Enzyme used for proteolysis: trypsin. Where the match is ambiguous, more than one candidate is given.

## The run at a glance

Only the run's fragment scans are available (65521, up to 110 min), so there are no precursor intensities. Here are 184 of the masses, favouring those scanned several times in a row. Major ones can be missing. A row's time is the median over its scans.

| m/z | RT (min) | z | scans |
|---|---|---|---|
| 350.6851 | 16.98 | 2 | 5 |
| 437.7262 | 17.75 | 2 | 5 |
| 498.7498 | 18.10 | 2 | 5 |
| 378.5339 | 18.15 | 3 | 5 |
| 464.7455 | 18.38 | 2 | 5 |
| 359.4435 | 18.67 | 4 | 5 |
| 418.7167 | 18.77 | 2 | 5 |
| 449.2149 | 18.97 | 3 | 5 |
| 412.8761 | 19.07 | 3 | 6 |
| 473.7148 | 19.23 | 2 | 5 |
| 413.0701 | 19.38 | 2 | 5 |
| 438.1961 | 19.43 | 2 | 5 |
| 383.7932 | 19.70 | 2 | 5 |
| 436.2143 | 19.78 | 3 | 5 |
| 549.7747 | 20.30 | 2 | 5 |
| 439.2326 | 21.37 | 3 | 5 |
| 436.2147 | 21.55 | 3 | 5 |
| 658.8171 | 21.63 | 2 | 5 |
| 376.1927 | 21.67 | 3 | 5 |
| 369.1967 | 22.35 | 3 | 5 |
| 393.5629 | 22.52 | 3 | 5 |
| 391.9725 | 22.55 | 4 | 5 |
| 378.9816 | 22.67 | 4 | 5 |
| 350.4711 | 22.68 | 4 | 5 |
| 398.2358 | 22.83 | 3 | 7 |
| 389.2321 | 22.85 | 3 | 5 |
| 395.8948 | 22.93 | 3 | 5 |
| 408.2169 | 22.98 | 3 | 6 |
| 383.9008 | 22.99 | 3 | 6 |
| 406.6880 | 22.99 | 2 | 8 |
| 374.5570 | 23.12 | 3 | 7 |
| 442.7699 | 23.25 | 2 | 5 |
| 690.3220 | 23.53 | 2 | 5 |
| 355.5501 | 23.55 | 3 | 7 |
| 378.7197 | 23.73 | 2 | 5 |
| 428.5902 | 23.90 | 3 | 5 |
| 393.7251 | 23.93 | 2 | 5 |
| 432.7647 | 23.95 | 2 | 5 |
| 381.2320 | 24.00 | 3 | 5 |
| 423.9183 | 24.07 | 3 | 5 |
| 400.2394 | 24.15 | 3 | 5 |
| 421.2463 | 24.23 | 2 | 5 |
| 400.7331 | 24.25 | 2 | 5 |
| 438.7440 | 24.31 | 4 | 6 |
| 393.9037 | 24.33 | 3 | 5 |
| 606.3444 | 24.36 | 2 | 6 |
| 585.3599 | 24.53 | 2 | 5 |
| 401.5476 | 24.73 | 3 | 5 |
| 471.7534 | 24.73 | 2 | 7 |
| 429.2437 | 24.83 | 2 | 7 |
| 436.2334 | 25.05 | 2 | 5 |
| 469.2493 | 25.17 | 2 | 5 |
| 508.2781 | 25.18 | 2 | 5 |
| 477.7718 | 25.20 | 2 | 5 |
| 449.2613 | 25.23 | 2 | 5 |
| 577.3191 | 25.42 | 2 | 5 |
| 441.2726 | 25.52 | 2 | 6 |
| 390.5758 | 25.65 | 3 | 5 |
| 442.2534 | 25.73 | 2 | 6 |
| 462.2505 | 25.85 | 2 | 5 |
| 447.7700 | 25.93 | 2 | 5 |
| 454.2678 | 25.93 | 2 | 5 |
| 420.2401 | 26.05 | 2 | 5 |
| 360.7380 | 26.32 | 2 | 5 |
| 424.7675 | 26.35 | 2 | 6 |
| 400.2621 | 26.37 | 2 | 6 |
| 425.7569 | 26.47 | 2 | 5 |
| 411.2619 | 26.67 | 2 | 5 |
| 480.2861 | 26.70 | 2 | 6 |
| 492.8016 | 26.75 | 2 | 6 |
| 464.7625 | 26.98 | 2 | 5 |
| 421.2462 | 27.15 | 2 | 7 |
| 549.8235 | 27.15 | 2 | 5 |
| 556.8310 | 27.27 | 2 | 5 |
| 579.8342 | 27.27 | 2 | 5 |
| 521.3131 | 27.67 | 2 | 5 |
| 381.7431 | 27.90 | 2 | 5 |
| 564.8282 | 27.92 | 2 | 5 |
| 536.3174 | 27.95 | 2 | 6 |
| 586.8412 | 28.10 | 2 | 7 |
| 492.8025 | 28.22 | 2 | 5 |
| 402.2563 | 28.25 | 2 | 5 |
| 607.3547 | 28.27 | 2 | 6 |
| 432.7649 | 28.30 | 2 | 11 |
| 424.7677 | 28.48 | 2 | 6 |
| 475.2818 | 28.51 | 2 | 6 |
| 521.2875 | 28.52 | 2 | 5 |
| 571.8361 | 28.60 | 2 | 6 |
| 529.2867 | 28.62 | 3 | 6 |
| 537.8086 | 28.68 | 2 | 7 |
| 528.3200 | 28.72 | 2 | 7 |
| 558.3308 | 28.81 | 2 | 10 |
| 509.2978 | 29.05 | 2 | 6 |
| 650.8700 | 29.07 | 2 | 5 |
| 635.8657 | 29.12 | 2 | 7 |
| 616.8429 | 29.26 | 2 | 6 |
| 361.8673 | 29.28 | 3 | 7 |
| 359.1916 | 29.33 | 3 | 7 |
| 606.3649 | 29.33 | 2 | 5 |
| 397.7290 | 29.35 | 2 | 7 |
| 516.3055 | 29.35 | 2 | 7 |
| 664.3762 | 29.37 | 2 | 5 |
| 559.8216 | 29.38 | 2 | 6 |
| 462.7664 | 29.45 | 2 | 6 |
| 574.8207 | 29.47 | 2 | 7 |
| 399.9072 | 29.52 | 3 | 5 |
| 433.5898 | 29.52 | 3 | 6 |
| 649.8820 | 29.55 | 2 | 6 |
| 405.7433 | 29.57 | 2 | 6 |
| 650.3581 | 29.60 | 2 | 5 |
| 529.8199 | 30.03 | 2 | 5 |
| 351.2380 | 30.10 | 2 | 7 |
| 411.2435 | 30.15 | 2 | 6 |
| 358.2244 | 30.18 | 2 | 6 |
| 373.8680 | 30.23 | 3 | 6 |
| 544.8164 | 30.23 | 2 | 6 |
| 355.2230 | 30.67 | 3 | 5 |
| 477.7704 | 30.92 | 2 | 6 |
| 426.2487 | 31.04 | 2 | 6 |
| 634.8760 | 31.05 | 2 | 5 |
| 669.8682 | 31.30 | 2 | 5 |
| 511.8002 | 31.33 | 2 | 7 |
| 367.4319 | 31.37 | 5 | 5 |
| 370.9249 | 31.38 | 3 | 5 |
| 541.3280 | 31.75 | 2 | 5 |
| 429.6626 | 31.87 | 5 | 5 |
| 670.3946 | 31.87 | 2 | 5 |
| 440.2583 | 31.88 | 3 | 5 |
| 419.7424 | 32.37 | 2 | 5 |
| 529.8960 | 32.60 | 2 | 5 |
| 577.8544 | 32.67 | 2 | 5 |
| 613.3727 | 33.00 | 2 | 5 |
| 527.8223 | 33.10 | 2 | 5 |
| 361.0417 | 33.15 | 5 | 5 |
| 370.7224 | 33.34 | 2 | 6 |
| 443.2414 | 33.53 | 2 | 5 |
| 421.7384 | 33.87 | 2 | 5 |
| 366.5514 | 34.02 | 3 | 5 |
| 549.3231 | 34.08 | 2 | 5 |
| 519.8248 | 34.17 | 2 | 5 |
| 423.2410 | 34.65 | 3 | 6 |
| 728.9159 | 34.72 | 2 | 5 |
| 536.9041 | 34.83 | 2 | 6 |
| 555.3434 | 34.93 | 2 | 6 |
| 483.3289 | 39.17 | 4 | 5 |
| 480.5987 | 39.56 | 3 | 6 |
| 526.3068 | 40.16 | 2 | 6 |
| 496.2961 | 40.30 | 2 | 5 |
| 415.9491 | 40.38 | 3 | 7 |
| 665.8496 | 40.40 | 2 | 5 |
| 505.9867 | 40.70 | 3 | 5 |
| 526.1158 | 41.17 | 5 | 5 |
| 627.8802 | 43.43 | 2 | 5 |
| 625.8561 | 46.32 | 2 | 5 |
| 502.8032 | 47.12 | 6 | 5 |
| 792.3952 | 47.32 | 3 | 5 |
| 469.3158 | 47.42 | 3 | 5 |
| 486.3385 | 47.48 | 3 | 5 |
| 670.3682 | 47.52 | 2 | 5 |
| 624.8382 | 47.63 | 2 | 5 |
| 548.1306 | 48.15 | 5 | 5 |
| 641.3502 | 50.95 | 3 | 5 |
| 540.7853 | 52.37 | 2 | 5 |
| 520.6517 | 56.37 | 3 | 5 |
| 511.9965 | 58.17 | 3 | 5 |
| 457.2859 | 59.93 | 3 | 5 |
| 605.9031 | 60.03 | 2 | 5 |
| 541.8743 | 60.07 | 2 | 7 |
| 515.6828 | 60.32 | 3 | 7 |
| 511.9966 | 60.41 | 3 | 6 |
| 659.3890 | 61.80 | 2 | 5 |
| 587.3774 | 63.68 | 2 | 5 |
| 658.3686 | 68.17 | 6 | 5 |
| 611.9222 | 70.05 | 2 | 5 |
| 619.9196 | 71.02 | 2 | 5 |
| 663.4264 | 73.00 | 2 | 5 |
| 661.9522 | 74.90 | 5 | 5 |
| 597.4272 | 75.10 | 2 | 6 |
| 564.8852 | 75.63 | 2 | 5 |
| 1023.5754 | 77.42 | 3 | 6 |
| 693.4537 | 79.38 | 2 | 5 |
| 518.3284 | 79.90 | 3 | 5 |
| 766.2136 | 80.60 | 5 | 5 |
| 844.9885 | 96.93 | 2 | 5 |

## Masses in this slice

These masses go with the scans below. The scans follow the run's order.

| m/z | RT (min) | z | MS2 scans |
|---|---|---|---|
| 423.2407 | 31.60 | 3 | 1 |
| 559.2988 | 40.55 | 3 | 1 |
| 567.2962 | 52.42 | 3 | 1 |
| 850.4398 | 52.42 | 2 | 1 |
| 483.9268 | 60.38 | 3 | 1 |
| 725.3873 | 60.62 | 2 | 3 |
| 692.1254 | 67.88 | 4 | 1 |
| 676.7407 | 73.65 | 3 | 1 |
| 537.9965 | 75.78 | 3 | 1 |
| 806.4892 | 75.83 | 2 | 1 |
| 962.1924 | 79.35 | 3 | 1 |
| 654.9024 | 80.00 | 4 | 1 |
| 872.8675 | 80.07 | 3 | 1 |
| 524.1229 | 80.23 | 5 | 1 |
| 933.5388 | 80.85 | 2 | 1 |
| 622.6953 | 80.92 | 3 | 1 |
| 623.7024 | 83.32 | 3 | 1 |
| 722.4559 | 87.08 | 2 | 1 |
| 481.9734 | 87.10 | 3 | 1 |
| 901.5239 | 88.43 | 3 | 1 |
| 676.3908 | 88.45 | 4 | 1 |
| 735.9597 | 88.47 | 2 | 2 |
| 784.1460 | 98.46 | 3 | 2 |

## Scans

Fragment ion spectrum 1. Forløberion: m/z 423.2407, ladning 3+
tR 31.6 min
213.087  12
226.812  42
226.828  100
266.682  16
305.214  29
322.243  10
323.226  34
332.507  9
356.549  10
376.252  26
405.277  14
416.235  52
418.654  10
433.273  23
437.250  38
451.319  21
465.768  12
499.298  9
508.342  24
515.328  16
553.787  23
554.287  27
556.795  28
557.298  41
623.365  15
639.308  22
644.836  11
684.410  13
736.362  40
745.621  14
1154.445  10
Best match: (tmtpro)-ARPSDVYR, 90%
Labelled peaks: 437.250 is y3 | 639.308 is y5 | 736.362 is y6 | 376.252 is b1 | 266.682 is b2++ | 416.235 is b5++ | 465.768 is b6++ | 515.328 is b2-NH3 | 305.214 is tag ion

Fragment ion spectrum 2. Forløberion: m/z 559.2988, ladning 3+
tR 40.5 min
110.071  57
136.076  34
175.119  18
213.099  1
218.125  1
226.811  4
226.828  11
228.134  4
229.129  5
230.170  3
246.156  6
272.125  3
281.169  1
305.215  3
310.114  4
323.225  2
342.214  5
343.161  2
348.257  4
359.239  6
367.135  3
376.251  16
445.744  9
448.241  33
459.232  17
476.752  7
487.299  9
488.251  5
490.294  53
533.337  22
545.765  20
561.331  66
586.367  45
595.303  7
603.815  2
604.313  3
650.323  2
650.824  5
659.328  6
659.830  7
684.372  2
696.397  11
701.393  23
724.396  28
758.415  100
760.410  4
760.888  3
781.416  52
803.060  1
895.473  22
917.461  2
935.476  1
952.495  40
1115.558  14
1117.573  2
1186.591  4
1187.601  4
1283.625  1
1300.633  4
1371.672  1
Best match: (tmtpro)-ANAYGHGDVQLAR, 99%
Labelled peaks: 175.119 is y1 | 246.156 is y2 | 359.239 is y3 | 487.299 is y4 | 586.367 is y5 | 701.393 is y6 | 758.415 is y7 | 895.473 is y8 | 448.241 is y8++ | 952.495 is y9 | 476.752 is y9++ | 1115.558 is y10 | 1186.591 is y11 | 1300.633 is y12 | 650.824 is y12++ | 376.251 is b1 | 490.294 is b2 | 561.331 is b3 | 724.396 is b4 | 781.416 is b5 | 488.251 is b7++ | 545.765 is b8++ | 595.303 is b9++ | 659.328 is b10++ | 229.129 is y2-NH3 | 342.214 is y3-NH3 | 684.372 is y6-NH3 | 935.476 is y9-NH3 | 650.323 is b10-H2O++ | 348.257 is a1 | 533.337 is a3 | 696.397 is a4 | 228.134 is internal VQ | 272.125 is internal GDV | 310.114 is internal HGD | 343.161 is internal DVQ | 367.135 is internal GHGD | 110.071 is imm(H) | 136.076 is imm(Y) | 305.215 is tag ion | 659.830 is b10++ isotope | 1187.601 is y11 isotope

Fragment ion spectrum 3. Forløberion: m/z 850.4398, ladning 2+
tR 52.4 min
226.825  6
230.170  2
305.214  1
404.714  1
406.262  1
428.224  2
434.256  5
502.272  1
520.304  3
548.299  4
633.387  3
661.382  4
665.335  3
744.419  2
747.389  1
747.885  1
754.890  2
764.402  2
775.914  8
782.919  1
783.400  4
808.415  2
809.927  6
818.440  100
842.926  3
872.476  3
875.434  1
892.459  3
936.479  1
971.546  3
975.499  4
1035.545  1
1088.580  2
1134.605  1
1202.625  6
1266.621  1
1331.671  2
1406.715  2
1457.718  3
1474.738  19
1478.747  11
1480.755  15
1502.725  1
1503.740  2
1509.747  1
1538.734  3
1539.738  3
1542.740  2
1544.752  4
Best match: (tmtpro)-ENLM(ox)QVYQQAR, 90%
Labelled peaks: 502.272 is y4 | 665.335 is y5 | 764.402 is y6 | 892.459 is y7 | 1266.621 is y10 | 434.256 is b1 | 548.299 is b2 | 661.382 is b3 | 808.415 is b4 | 936.479 is b5 | 1035.545 is b6 | 875.434 is y7-NH3 | 975.499 is y8-CH4SO | 1088.580 is y9-CH4SO | 1202.625 is y10-CH4SO | 744.419 is b4-CH4SO | 872.476 is b5-CH4SO | 971.546 is b6-CH4SO | 1134.605 is b7-CH4SO | 406.262 is a1 | 520.304 is a2 | 633.387 is a3 | 818.440 is precursor-CH4SO++ | 305.214 is tag ion

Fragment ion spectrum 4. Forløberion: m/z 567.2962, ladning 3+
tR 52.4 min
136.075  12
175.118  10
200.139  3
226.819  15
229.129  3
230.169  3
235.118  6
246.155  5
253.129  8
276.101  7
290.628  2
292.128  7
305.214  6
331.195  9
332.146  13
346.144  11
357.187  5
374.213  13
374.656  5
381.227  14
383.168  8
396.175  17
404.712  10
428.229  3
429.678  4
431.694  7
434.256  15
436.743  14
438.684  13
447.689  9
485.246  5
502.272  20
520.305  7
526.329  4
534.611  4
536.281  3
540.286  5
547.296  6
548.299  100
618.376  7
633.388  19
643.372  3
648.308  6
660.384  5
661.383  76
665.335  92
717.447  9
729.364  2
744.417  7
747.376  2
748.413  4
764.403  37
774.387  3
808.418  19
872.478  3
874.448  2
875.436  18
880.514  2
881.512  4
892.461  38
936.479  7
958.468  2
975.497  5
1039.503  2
The same neutral mass as scan 3, in a different charge state and at about the same time. Recurring here: scan 3's b2, b3, b4, b5, y4, y5, y6 and y7.
Best match: (tmtpro)-ENLM(ox)QVYQQAR, 99%
Labelled peaks: 175.118 is y1 | 246.155 is y2 | 374.213 is y3 | 502.272 is y4 | 665.335 is y5 | 764.403 is y6 | 892.461 is y7 | 1039.503 is y8 | 434.256 is b1 | 548.299 is b2 | 661.383 is b3 | 808.418 is b4 | 936.479 is b5 | 229.129 is y2-NH3 | 357.187 is y3-NH3 | 485.246 is y4-NH3 | 648.308 is y5-NH3 | 747.376 is y6-NH3 | 875.436 is y7-NH3 | 975.497 is y8-CH4SO | 643.372 is b3-H2O | 744.417 is b4-CH4SO | 872.478 is b5-CH4SO | 520.305 is a2 | 633.388 is a3 | 276.101 is internal M(ox)Q | 292.128 is internal YQ | 136.075 is imm(Y) | 305.214 is tag ion

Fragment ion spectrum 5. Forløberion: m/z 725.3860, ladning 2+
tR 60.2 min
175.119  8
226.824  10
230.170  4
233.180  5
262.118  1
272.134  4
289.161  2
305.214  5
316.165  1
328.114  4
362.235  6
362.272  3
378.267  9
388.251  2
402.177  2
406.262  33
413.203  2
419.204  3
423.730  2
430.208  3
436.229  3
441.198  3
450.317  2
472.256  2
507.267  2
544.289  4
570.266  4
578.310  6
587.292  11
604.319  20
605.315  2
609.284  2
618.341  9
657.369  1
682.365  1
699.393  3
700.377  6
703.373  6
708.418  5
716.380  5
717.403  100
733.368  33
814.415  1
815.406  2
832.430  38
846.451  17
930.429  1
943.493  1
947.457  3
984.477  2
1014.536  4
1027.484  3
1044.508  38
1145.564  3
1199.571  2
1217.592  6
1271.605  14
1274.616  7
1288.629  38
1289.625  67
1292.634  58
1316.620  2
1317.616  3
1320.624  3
Best match: (tmtpro)-TPDDLPAFNR, 99%
Labelled peaks: 175.119 is y1 | 289.161 is y2 | 436.229 is y3 | 507.267 is y4 | 604.319 is y5 | 717.403 is y6 | 832.430 is y7 | 947.457 is y8 | 1044.508 is y9 | 406.262 is b1 | 618.341 is b3 | 733.368 is b4 | 846.451 is b5 | 1014.536 is b7 | 272.134 is y2-NH3 | 419.204 is y3-NH3 | 587.292 is y5-NH3 | 700.377 is y6-NH3 | 814.415 is y7-H2O | 815.406 is y7-NH3 | 930.429 is y8-NH3 | 1027.484 is y9-NH3 | 378.267 is a1 | 716.380 is precursor-H2O++ | 262.118 is internal FN | 316.165 is internal PAF | 328.114 is internal PDD | 430.208 is internal PAFN | 441.198 is internal PDDL | 609.284 is internal PDDLPA | 305.214 is tag ion

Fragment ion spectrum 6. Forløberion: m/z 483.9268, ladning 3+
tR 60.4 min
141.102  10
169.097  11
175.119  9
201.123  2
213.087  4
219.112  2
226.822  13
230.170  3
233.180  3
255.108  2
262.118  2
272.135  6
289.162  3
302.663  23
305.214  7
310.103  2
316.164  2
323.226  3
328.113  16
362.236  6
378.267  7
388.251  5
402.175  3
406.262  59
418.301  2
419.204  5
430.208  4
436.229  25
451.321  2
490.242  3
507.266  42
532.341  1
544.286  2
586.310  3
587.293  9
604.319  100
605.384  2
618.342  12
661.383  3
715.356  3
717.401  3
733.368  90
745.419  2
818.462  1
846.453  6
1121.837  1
Same neutral mass as scan 5, in a different charge state and at about the same time. Shared peaks include that scan's b4, b5, y1, y2, y3, y4, y5 and y6.
Best match: (tmtpro)-TPDDLPAFNR, 99%
Labelled peaks: 175.119 is y1 | 289.162 is y2 | 436.229 is y3 | 507.266 is y4 | 604.319 is y5 | 302.663 is y5++ | 717.401 is y6 | 406.262 is b1 | 618.342 is b3 | 733.368 is b4 | 846.453 is b5 | 272.135 is y2-NH3 | 419.204 is y3-NH3 | 490.242 is y4-NH3 | 587.293 is y5-NH3 | 715.356 is b4-H2O | 378.267 is a1 | 818.462 is a5 | 141.102 is internal PA-CO | 169.097 is internal PA | 213.087 is internal PD | 219.112 is internal AF | 262.118 is internal FN | 316.164 is internal PAF | 328.113 is internal PDD | 430.208 is internal PAFN | 305.214 is tag ion

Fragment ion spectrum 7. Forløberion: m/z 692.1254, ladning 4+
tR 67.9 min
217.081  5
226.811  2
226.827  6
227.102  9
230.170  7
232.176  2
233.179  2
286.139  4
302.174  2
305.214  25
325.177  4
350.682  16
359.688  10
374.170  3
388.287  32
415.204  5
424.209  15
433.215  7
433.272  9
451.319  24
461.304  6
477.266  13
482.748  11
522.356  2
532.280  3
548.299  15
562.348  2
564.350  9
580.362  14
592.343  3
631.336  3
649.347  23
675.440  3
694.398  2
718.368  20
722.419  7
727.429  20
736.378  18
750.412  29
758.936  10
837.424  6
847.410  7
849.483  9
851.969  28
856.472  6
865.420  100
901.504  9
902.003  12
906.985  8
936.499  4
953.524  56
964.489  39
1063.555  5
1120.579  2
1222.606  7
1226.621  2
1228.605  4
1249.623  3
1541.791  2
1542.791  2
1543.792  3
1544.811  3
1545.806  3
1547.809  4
Best match: (tmtpro)-QDTSEVVGEMK(tmtpro)PEFEK(tmtpro), 99%
Labelled peaks: 451.319 is y1 | 580.362 is y2 | 727.429 is y3 | 856.472 is y4 | 953.524 is y5 | 477.266 is y5++ | 758.936 is y7++ | 851.969 is y9++ | 901.504 is y10++ | 433.272 is b1 | 548.299 is b2 | 649.347 is b3 | 736.378 is b4 | 865.420 is b5 | 964.489 is b6 | 1063.555 is b7 | 1120.579 is b8 | 1249.623 is b9 | 906.985 is b11++ | 562.348 is y2-H2O | 936.499 is y5-NH3 | 631.336 is b3-H2O | 718.368 is b4-H2O | 847.410 is b5-H2O | 837.424 is a5 | 217.081 is internal DT | 227.102 is internal PE | 286.139 is internal VGE | 374.170 is internal PEF | 564.350 is internal MK(tmtpro) | 750.412 is internal GEMK(tmtpro) | 305.214 is tag ion | 902.003 is y10++ isotope

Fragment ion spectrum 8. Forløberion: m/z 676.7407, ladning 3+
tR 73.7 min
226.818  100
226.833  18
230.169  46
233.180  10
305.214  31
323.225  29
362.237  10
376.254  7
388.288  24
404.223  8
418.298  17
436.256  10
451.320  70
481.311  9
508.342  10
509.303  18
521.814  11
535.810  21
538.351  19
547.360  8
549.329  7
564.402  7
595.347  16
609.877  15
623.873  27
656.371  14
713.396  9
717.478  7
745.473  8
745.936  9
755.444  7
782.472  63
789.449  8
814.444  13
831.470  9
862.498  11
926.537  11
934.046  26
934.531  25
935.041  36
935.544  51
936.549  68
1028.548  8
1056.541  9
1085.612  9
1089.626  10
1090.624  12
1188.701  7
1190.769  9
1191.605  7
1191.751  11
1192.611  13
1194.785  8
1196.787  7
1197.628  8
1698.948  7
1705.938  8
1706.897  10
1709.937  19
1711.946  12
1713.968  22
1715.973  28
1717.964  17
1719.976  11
Best match: (tmtpro)-GFFGTK(tmtpro)PFSK(tmtpro), 99%
Labelled peaks: 451.320 is y1 | 538.351 is y2 | 782.472 is y4 | 362.237 is b1 | 509.303 is b2 | 656.371 is b3 | 713.396 is b4 | 814.444 is b5 | 623.873 is b6++ | 745.936 is b8++ | 789.449 is b9++ | 481.311 is a2 | 305.214 is tag ion

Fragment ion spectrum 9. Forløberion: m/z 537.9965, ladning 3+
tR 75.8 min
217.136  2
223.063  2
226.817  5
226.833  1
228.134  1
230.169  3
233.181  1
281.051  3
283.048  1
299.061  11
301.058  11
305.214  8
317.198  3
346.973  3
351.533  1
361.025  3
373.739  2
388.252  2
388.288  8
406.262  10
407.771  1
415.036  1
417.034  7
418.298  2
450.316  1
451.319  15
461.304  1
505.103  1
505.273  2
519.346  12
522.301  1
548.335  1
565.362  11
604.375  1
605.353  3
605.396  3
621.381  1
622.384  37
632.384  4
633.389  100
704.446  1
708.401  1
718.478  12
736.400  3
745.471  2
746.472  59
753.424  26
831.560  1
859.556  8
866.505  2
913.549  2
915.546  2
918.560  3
Best match: (tmtpro)-TLNIIMGNK(tmtpro), 99%
Labelled peaks: 451.319 is y1 | 565.362 is y2 | 622.384 is y3 | 753.424 is y4 | 866.505 is y5 | 406.262 is b1 | 519.346 is b2 | 633.389 is b3 | 746.472 is b4 | 859.556 is b5 | 548.335 is y2-NH3 | 604.375 is y3-H2O | 605.353 is y3-NH3 | 736.400 is y4-NH3 | 605.396 is a3 | 718.478 is a4 | 831.560 is a5 | 228.134 is internal LN | 305.214 is tag ion

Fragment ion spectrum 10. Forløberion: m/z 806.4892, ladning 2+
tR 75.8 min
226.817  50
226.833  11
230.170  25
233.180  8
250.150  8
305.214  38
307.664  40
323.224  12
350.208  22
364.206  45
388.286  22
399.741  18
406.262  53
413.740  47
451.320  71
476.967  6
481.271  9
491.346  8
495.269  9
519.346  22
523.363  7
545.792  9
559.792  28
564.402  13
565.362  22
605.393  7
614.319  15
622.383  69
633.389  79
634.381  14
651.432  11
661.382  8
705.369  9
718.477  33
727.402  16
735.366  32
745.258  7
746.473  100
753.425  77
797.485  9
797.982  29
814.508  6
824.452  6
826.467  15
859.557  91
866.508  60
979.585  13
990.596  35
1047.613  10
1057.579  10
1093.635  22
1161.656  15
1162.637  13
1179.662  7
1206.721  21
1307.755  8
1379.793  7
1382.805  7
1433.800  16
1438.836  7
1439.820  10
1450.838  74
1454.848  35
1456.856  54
Same neutral mass as scan 9, in a different charge state and at about the same time. The peaks in common include scan 9's b3, b4, b5, y1, y2, y3, y4 and y5.
Best match: (tmtpro)-TLNIIMGNK(tmtpro), 99%
Labelled peaks: 451.320 is y1 | 565.362 is y2 | 622.383 is y3 | 753.425 is y4 | 866.508 is y5 | 979.585 is y6 | 1093.635 is y7 | 1206.721 is y8 | 406.262 is b1 | 519.346 is b2 | 633.389 is b3 | 746.473 is b4 | 859.557 is b5 | 990.596 is b6 | 1047.613 is b7 | 1161.656 is b8 | 491.346 is a2 | 605.393 is a3 | 718.477 is a4 | 797.485 is precursor-H2O++ | 797.982 is precursor-NH3++ | 305.214 is tag ion

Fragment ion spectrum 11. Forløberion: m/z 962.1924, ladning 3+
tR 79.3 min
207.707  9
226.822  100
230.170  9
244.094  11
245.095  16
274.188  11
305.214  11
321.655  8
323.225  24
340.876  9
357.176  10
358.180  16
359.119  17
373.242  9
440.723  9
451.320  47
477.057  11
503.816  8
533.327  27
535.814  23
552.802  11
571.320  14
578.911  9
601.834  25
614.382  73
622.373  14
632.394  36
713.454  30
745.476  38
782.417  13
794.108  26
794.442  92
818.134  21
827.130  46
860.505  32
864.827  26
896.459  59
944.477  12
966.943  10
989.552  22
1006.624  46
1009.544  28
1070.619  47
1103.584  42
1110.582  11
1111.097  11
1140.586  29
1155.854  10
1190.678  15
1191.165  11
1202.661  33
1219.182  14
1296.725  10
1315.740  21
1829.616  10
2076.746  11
Best match: (tmtpro)-EVVIDENVINEGAQPM(ox)LVYK(tmtpro), 99%
Labelled peaks: 451.320 is y1 | 614.382 is y2 | 713.454 is y3 | 1070.619 is y6 | 535.814 is y6++ | 533.327 is b2 | 632.394 is b3 | 745.476 is b4 | 860.505 is b5 | 989.552 is b6 | 1103.584 is b7 | 1202.661 is b8 | 1315.740 is b9 | 1006.624 is y6-CH4SO | 503.816 is y6-CH4SO++ | 357.176 is internal INE | 358.180 is internal PM(ox)L | 359.119 is internal DEN | 305.214 is tag ion

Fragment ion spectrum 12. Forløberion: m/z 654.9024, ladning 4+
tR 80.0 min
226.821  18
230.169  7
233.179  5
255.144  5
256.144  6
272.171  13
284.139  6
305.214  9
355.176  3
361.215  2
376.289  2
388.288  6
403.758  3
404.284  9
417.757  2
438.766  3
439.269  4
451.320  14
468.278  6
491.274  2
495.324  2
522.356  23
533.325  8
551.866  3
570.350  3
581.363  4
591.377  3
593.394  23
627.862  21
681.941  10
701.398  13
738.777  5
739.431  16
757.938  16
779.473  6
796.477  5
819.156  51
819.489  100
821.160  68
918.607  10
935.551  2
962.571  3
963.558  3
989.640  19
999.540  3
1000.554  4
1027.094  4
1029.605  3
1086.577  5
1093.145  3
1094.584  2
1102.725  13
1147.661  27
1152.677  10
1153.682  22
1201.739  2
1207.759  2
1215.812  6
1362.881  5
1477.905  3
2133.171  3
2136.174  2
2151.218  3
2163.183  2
Best match: (tmtpro)-VESSK(tmtpro)DFLIATLK(tmtpro)PR, 99%
Labelled peaks: 272.171 is y2 | 918.607 is y5 | 989.640 is y6 | 495.324 is y6++ | 1102.725 is y7 | 551.866 is y7++ | 1215.812 is y8 | 1362.881 is y9 | 681.941 is y9++ | 1477.905 is y10 | 404.284 is b1 | 533.325 is b2 | 570.350 is b5++ | 627.862 is b6++ | 701.398 is b7++ | 757.938 is b8++ | 255.144 is y2-NH3 | 376.289 is a1 | 305.214 is tag ion
Probable second peptide in the scan: (tmtpro)-YLGTIM(ox)SPWAAK(tmtpro) (3+, m/z 654.70): 451.320 is y1 | 522.356 is y2 | 581.363 is b2 | 593.394 is y3 | 739.431 is b4 | 779.473 is y4 | 963.558 is y6 | 1086.577 is b7

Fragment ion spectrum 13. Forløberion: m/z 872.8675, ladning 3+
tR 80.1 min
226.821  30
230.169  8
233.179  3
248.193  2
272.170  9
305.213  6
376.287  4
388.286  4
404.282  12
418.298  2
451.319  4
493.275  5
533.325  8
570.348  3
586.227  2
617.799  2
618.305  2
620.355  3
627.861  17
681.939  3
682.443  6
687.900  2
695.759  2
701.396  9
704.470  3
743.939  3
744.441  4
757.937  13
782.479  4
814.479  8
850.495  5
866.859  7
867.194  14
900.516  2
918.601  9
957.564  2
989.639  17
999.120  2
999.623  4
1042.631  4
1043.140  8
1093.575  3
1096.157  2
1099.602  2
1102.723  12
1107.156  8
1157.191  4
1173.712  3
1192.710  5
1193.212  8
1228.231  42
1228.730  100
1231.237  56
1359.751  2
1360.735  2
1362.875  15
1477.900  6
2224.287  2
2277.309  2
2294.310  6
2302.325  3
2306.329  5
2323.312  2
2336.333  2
Same neutral mass as scan 12, at another charge and at about the same time. The peaks in common include scan 12's b8++, y2, y5, y6, y7, y9, y9++ and y10.
Best match: (tmtpro)-VESSK(tmtpro)DFLIATLK(tmtpro)PR, 99%
Labelled peaks: 272.170 is y2 | 704.470 is y3 | 918.601 is y5 | 989.639 is y6 | 1102.723 is y7 | 1362.875 is y9 | 681.939 is y9++ | 1477.900 is y10 | 999.120 is y12++ | 1042.631 is y13++ | 1107.156 is y14++ | 404.282 is b1 | 533.325 is b2 | 620.355 is b3 | 570.348 is b5++ | 627.861 is b6++ | 701.396 is b7++ | 757.937 is b8++ | 814.479 is b9++ | 900.516 is b11++ | 376.287 is a1 | 866.859 is precursor-H2O+++ | 867.194 is precursor-NH3+++ | 305.213 is tag ion | 999.623 is y12++ isotope | 1043.140 is y13++ isotope

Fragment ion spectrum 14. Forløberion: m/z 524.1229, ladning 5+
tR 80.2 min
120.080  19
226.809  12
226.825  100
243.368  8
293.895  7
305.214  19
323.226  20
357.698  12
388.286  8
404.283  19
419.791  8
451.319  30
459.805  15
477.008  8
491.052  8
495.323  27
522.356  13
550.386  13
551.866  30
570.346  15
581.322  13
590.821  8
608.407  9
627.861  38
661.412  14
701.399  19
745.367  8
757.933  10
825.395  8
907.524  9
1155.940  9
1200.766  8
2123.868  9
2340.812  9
Same neutral mass as scan 12, in a different charge state and at about the same time. The peaks in common include that scan's b1, b5++, b6++, b7++, b8++, y6++ and y7++.
Best match: (tmtpro)-VESSK(tmtpro)DFLIATLK(tmtpro)PR, 99%
Labelled peaks: 459.805 is y5++ | 495.323 is y6++ | 551.866 is y7++ | 608.407 is y8++ | 404.283 is b1 | 570.346 is b5++ | 627.861 is b6++ | 701.399 is b7++ | 757.933 is b8++ | 120.080 is imm(F) | 305.214 is tag ion

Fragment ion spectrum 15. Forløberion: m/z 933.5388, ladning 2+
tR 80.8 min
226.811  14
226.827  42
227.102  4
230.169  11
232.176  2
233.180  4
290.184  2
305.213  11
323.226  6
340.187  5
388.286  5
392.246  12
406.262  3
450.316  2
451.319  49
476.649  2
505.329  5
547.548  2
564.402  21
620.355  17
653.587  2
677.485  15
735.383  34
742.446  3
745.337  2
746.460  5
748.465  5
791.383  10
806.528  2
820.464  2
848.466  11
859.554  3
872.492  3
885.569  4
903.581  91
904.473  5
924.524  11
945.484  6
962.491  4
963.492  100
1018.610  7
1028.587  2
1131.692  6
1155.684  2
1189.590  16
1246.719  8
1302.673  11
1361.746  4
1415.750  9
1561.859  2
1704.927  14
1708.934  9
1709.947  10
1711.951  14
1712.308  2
Best match: (tmtpro)-SLDDLDPELIK(tmtpro), 65%; or (tmtpro)-SLDDLDPELLK(tmtpro), 35%
Labelled peaks (top candidate): 451.319 is y1 | 564.402 is y2 | 677.485 is y3 | 806.528 is y4 | 903.581 is y5 | 1018.610 is y6 | 1131.692 is y7 | 1246.719 is y8 | 1361.746 is y9 | 392.246 is b1 | 505.329 is b2 | 620.355 is b3 | 735.383 is b4 | 848.466 is b5 | 963.492 is b6 | 1189.590 is b8 | 1302.673 is b9 | 1415.750 is b10 | 885.569 is y5-H2O | 945.484 is b6-H2O | 924.524 is precursor-H2O++ | 227.102 is internal PE | 340.187 is internal PEL | 305.213 is tag ion

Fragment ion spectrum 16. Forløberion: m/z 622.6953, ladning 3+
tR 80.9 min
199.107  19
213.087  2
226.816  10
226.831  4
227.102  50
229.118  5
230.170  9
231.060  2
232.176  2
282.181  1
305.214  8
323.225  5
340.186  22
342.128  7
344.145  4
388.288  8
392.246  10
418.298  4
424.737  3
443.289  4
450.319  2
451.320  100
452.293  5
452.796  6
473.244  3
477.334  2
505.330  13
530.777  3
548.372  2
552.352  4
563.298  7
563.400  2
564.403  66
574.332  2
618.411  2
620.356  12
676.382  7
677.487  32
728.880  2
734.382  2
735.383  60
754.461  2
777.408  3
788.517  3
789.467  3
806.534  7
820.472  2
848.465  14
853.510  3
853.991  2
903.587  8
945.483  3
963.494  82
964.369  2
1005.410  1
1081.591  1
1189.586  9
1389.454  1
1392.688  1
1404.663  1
Best match: (tmtpro)-SLDDLDPELIK(tmtpro), 65%; or (tmtpro)-SLDDLDPELLK(tmtpro), 35%
Labelled peaks (top candidate): 451.320 is y1 | 564.403 is y2 | 677.487 is y3 | 806.534 is y4 | 903.587 is y5 | 452.293 is y5++ | 392.246 is b1 | 505.330 is b2 | 620.356 is b3 | 735.383 is b4 | 848.465 is b5 | 963.494 is b6 | 1189.586 is b8 | 788.517 is y4-H2O | 443.289 is y5-H2O++ | 945.483 is b6-H2O | 477.334 is a2 | 820.472 is a5 | 199.107 is internal PE-CO | 213.087 is internal DP | 227.102 is internal PE | 229.118 is internal LD | 231.060 is internal DD | 340.186 is internal PEL | 342.128 is internal DPE | 344.145 is internal LDD | 305.214 is tag ion | 452.796 is y5++ isotope

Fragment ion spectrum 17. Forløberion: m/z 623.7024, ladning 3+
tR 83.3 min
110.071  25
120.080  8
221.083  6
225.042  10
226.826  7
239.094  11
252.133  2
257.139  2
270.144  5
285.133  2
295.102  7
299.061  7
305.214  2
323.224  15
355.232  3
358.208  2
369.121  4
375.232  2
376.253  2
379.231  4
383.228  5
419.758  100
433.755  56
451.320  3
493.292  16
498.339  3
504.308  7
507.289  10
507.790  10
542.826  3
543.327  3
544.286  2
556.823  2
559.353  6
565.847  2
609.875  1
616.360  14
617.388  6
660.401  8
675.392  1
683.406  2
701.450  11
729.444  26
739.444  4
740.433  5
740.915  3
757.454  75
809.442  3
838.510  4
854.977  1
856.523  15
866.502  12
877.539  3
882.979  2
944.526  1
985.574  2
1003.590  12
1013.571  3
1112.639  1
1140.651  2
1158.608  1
Best match: (tmtpro)-Q(-nh3)ISLHFVPTAILSR, 70%; or something unlisted, 30%
Labelled peaks: 375.232 is y3 | 559.353 is y5 | 660.401 is y6 | 757.454 is y7 | 379.231 is y7++ | 856.523 is y8 | 1003.590 is y9 | 1140.651 is y10 | 616.360 is b3 | 729.444 is b4 | 866.502 is b5 | 433.755 is b5++ | 1013.571 is b6 | 507.289 is b6++ | 1112.639 is b7 | 556.823 is b7++ | 358.208 is y3-NH3 | 739.444 is y7-H2O | 740.433 is y7-NH3 | 838.510 is y8-H2O | 419.758 is y8-H2O++ | 985.574 is y9-H2O | 493.292 is y9-H2O++ | 701.450 is a4 | 252.133 is internal PTA-H2O | 257.139 is internal HF-CO | 270.144 is internal PTA | 285.133 is internal HF | 383.228 is internal PTAI | 110.071 is imm(H) | 120.080 is imm(F) | 305.214 is tag ion | 507.790 is b6++ isotope

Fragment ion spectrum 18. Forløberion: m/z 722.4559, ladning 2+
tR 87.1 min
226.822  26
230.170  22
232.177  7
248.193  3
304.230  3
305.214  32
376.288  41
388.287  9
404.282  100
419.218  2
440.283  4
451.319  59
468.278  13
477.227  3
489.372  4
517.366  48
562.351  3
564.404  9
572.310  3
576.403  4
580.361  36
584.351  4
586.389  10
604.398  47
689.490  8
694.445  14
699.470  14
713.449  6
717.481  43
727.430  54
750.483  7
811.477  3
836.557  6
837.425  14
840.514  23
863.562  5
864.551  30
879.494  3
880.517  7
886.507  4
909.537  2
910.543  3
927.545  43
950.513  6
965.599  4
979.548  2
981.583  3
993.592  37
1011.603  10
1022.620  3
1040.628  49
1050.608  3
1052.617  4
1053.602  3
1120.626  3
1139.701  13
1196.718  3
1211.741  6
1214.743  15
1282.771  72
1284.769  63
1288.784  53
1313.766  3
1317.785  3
Best match: (tmtpro)-VLSLFEK(tmtpro), 99%
Labelled peaks: 451.319 is y1 | 580.361 is y2 | 727.430 is y3 | 840.514 is y4 | 927.545 is y5 | 1040.628 is y6 | 404.282 is b1 | 517.366 is b2 | 604.398 is b3 | 717.481 is b4 | 864.551 is b5 | 993.592 is b6 | 562.351 is y2-H2O | 909.537 is y5-H2O | 1022.620 is y6-H2O | 586.389 is b3-H2O | 699.470 is b4-H2O | 376.288 is a1 | 489.372 is a2 | 576.403 is a3 | 689.490 is a4 | 836.557 is a5 | 965.599 is a6 | 713.449 is precursor-H2O++ | 305.214 is tag ion | 910.543 is y5-H2O isotope

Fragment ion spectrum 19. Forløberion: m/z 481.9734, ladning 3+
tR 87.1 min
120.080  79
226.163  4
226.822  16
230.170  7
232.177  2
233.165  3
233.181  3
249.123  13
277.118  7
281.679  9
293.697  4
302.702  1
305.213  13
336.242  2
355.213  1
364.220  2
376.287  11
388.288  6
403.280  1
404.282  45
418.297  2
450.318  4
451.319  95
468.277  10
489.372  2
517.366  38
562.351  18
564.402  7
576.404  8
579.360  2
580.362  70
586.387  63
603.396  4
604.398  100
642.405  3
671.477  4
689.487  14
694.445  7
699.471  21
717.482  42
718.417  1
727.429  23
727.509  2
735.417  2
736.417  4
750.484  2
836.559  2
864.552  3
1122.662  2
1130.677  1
The same neutral mass as scan 18, in a different charge state and at about the same time. Recurring here: scan 18's b1, b2, b3, b4, b5, y1, y2 and y3.
Best match: (tmtpro)-VLSLFEK(tmtpro), 98%
Labelled peaks: 451.319 is y1 | 226.163 is y1++ | 580.362 is y2 | 727.429 is y3 | 364.220 is y3++ | 404.282 is b1 | 517.366 is b2 | 604.398 is b3 | 717.482 is b4 | 864.552 is b5 | 562.351 is y2-H2O | 281.679 is y2-H2O++ | 355.213 is y3-H2O++ | 586.387 is b3-H2O | 699.471 is b4-H2O | 376.287 is a1 | 489.372 is a2 | 576.404 is a3 | 689.487 is a4 | 836.559 is a5 | 249.123 is internal FE-CO | 277.118 is internal FE | 120.080 is imm(F) | 305.213 is tag ion

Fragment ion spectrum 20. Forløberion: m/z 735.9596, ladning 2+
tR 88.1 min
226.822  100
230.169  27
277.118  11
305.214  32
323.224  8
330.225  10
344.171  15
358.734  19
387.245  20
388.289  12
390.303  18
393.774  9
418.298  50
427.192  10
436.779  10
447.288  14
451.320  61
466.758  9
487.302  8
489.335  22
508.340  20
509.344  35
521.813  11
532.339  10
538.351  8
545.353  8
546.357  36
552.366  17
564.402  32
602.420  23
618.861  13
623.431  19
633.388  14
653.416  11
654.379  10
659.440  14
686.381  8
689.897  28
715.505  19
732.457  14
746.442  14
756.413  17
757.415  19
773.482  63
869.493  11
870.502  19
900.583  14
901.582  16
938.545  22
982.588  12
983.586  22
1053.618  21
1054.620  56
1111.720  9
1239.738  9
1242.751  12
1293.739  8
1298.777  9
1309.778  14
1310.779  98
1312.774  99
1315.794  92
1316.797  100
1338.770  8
Best match: (tmtpro)-IALIAGGPLWR, 90%
Labelled peaks: 756.413 is y7 | 869.493 is y8 | 982.588 is y9 | 1053.618 is y10 | 418.298 is b1 | 489.335 is b2 | 602.420 is b3 | 715.505 is b4 | 900.583 is b7 | 344.171 is y2-NH3 | 390.303 is a1 | 305.214 is tag ion | 901.582 is b7 isotope
Probable second peptide in the scan: (tmtpro)-AAVLGGVTSIFEMPNTNPSTTTK(tmtpro) (4+, m/z 736.90): 447.288 is b2 | 451.320 is y1 | 546.357 is b3 | 552.366 is y2 | 653.416 is y3 | 659.440 is b4 | 773.482 is b6 | 938.545 is y6

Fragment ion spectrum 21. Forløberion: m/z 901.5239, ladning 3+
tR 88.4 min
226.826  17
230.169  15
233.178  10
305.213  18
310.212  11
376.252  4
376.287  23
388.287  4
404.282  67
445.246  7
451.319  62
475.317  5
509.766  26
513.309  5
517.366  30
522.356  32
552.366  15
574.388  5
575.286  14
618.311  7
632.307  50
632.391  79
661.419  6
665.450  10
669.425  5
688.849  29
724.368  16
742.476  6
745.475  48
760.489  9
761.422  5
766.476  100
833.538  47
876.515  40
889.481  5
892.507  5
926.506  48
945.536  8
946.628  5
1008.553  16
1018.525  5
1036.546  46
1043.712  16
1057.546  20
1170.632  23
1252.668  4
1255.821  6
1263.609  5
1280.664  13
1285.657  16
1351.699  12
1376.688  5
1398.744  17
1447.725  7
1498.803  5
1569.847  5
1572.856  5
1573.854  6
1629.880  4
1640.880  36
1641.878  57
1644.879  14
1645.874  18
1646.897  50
Best match: (tmtpro)-AHTFQEMNLAPVLLPALTK(tmtpro), 99%
Labelled peaks: 451.319 is y1 | 552.366 is y2 | 665.450 is y3 | 833.538 is y5 | 946.628 is y6 | 1255.821 is y9 | 376.252 is b1 | 513.309 is b2 | 761.422 is b4 | 889.481 is b5 | 445.246 is b5++ | 1018.525 is b6 | 509.766 is b6++ | 575.286 is b7++ | 1263.609 is b8 | 632.307 is b8++ | 1376.688 is b9 | 688.849 is b9++ | 1447.725 is b10 | 724.368 is b10++ | 926.506 is b14-H2O++ | 310.212 is internal PVL | 305.213 is tag ion

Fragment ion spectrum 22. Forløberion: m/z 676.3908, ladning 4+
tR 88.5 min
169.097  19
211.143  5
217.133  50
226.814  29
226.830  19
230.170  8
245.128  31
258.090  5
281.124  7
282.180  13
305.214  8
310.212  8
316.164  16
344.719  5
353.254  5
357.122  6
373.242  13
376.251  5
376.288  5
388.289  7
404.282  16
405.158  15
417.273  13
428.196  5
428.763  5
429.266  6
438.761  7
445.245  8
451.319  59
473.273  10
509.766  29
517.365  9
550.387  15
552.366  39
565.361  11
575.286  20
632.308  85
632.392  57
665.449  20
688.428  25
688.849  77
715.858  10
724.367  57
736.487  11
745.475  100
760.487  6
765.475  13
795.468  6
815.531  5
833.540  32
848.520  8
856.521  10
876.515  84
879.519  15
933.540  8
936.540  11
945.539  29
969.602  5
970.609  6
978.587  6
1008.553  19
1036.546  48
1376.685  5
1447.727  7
The same neutral mass as scan 21, in a different charge state and at about the same time. Shared peaks include scan 21's b9, b9++, b10, b10++, y1, y2, y3 and y5.
Best match: (tmtpro)-AHTFQEMNLAPVLLPALTK(tmtpro), 99%
Labelled peaks: 451.319 is y1 | 552.366 is y2 | 665.449 is y3 | 736.487 is y4 | 833.540 is y5 | 417.273 is y5++ | 376.251 is b1 | 445.245 is b5++ | 509.766 is b6++ | 575.286 is b7++ | 632.308 is b8++ | 1376.685 is b9 | 688.849 is b9++ | 1447.727 is b10 | 724.367 is b10++ | 815.531 is y5-H2O | 715.858 is b10-NH3++ | 282.180 is internal LAP | 310.212 is internal PVL | 305.214 is tag ion

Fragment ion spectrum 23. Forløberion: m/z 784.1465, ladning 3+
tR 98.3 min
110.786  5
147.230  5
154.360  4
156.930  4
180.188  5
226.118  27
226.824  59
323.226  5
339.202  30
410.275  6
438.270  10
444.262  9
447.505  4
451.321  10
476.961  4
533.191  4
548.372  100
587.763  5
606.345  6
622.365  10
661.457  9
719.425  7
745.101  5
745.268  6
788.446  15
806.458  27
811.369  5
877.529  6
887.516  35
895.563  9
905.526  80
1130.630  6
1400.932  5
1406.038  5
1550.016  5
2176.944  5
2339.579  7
Best match: (tmtpro)-VSDLSVPQLVLSFIPK(tmtpro), 99%
Labelled peaks: 451.321 is y1 | 548.372 is y2 | 661.457 is y3 | 895.563 is y5 | 606.345 is b3 | 719.425 is b4 | 806.458 is b5 | 905.526 is b6 | 1130.630 is b8 | 788.446 is b5-H2O | 887.516 is b6-H2O | 877.529 is a6 | 226.118 is internal PQ | 339.202 is internal PQL | 438.270 is internal VPQL

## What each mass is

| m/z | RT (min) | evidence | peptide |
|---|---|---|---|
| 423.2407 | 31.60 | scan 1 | (tmtpro)-ARPSDVYR |
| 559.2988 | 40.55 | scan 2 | (tmtpro)-ANAYGHGDVQLAR |
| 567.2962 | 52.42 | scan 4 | (tmtpro)-ENLM(ox)QVYQQAR |
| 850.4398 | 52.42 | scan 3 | (tmtpro)-ENLM(ox)QVYQQAR |
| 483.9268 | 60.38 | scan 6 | (tmtpro)-TPDDLPAFNR |
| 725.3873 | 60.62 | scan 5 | (tmtpro)-TPDDLPAFNR |
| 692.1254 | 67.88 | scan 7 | (tmtpro)-QDTSEVVGEMK(tmtpro)PEFEK(tmtpro) |
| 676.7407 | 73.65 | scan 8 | (tmtpro)-GFFGTK(tmtpro)PFSK(tmtpro) |
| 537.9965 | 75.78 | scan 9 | (tmtpro)-TLNIIMGNK(tmtpro) |
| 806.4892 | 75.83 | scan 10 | (tmtpro)-TLNIIMGNK(tmtpro) |
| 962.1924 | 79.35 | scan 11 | (tmtpro)-EVVIDENVINEGAQPM(ox)LVYK(tmtpro) |
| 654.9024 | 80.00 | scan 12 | (tmtpro)-VESSK(tmtpro)DFLIATLK(tmtpro)PR |
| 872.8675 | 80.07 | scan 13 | (tmtpro)-VESSK(tmtpro)DFLIATLK(tmtpro)PR |
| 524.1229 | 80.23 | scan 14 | (tmtpro)-VESSK(tmtpro)DFLIATLK(tmtpro)PR |
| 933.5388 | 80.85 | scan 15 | (tmtpro)-SLDDLDPELIK(tmtpro) (I or L uncertain) |
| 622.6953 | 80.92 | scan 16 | (tmtpro)-SLDDLDPELIK(tmtpro) (I or L uncertain) |
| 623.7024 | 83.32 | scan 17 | (tmtpro)-Q(-nh3)ISLHFVPTAILSR (uncertain) |
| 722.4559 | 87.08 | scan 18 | (tmtpro)-VLSLFEK(tmtpro) |
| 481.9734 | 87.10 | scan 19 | (tmtpro)-VLSLFEK(tmtpro) |
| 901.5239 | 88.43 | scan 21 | (tmtpro)-AHTFQEMNLAPVLLPALTK(tmtpro) |
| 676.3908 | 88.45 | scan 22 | (tmtpro)-AHTFQEMNLAPVLLPALTK(tmtpro) |
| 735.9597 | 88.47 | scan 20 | (tmtpro)-IALIAGGPLWR |
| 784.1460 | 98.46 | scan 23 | (tmtpro)-VSDLSVPQLVLSFIPK(tmtpro) |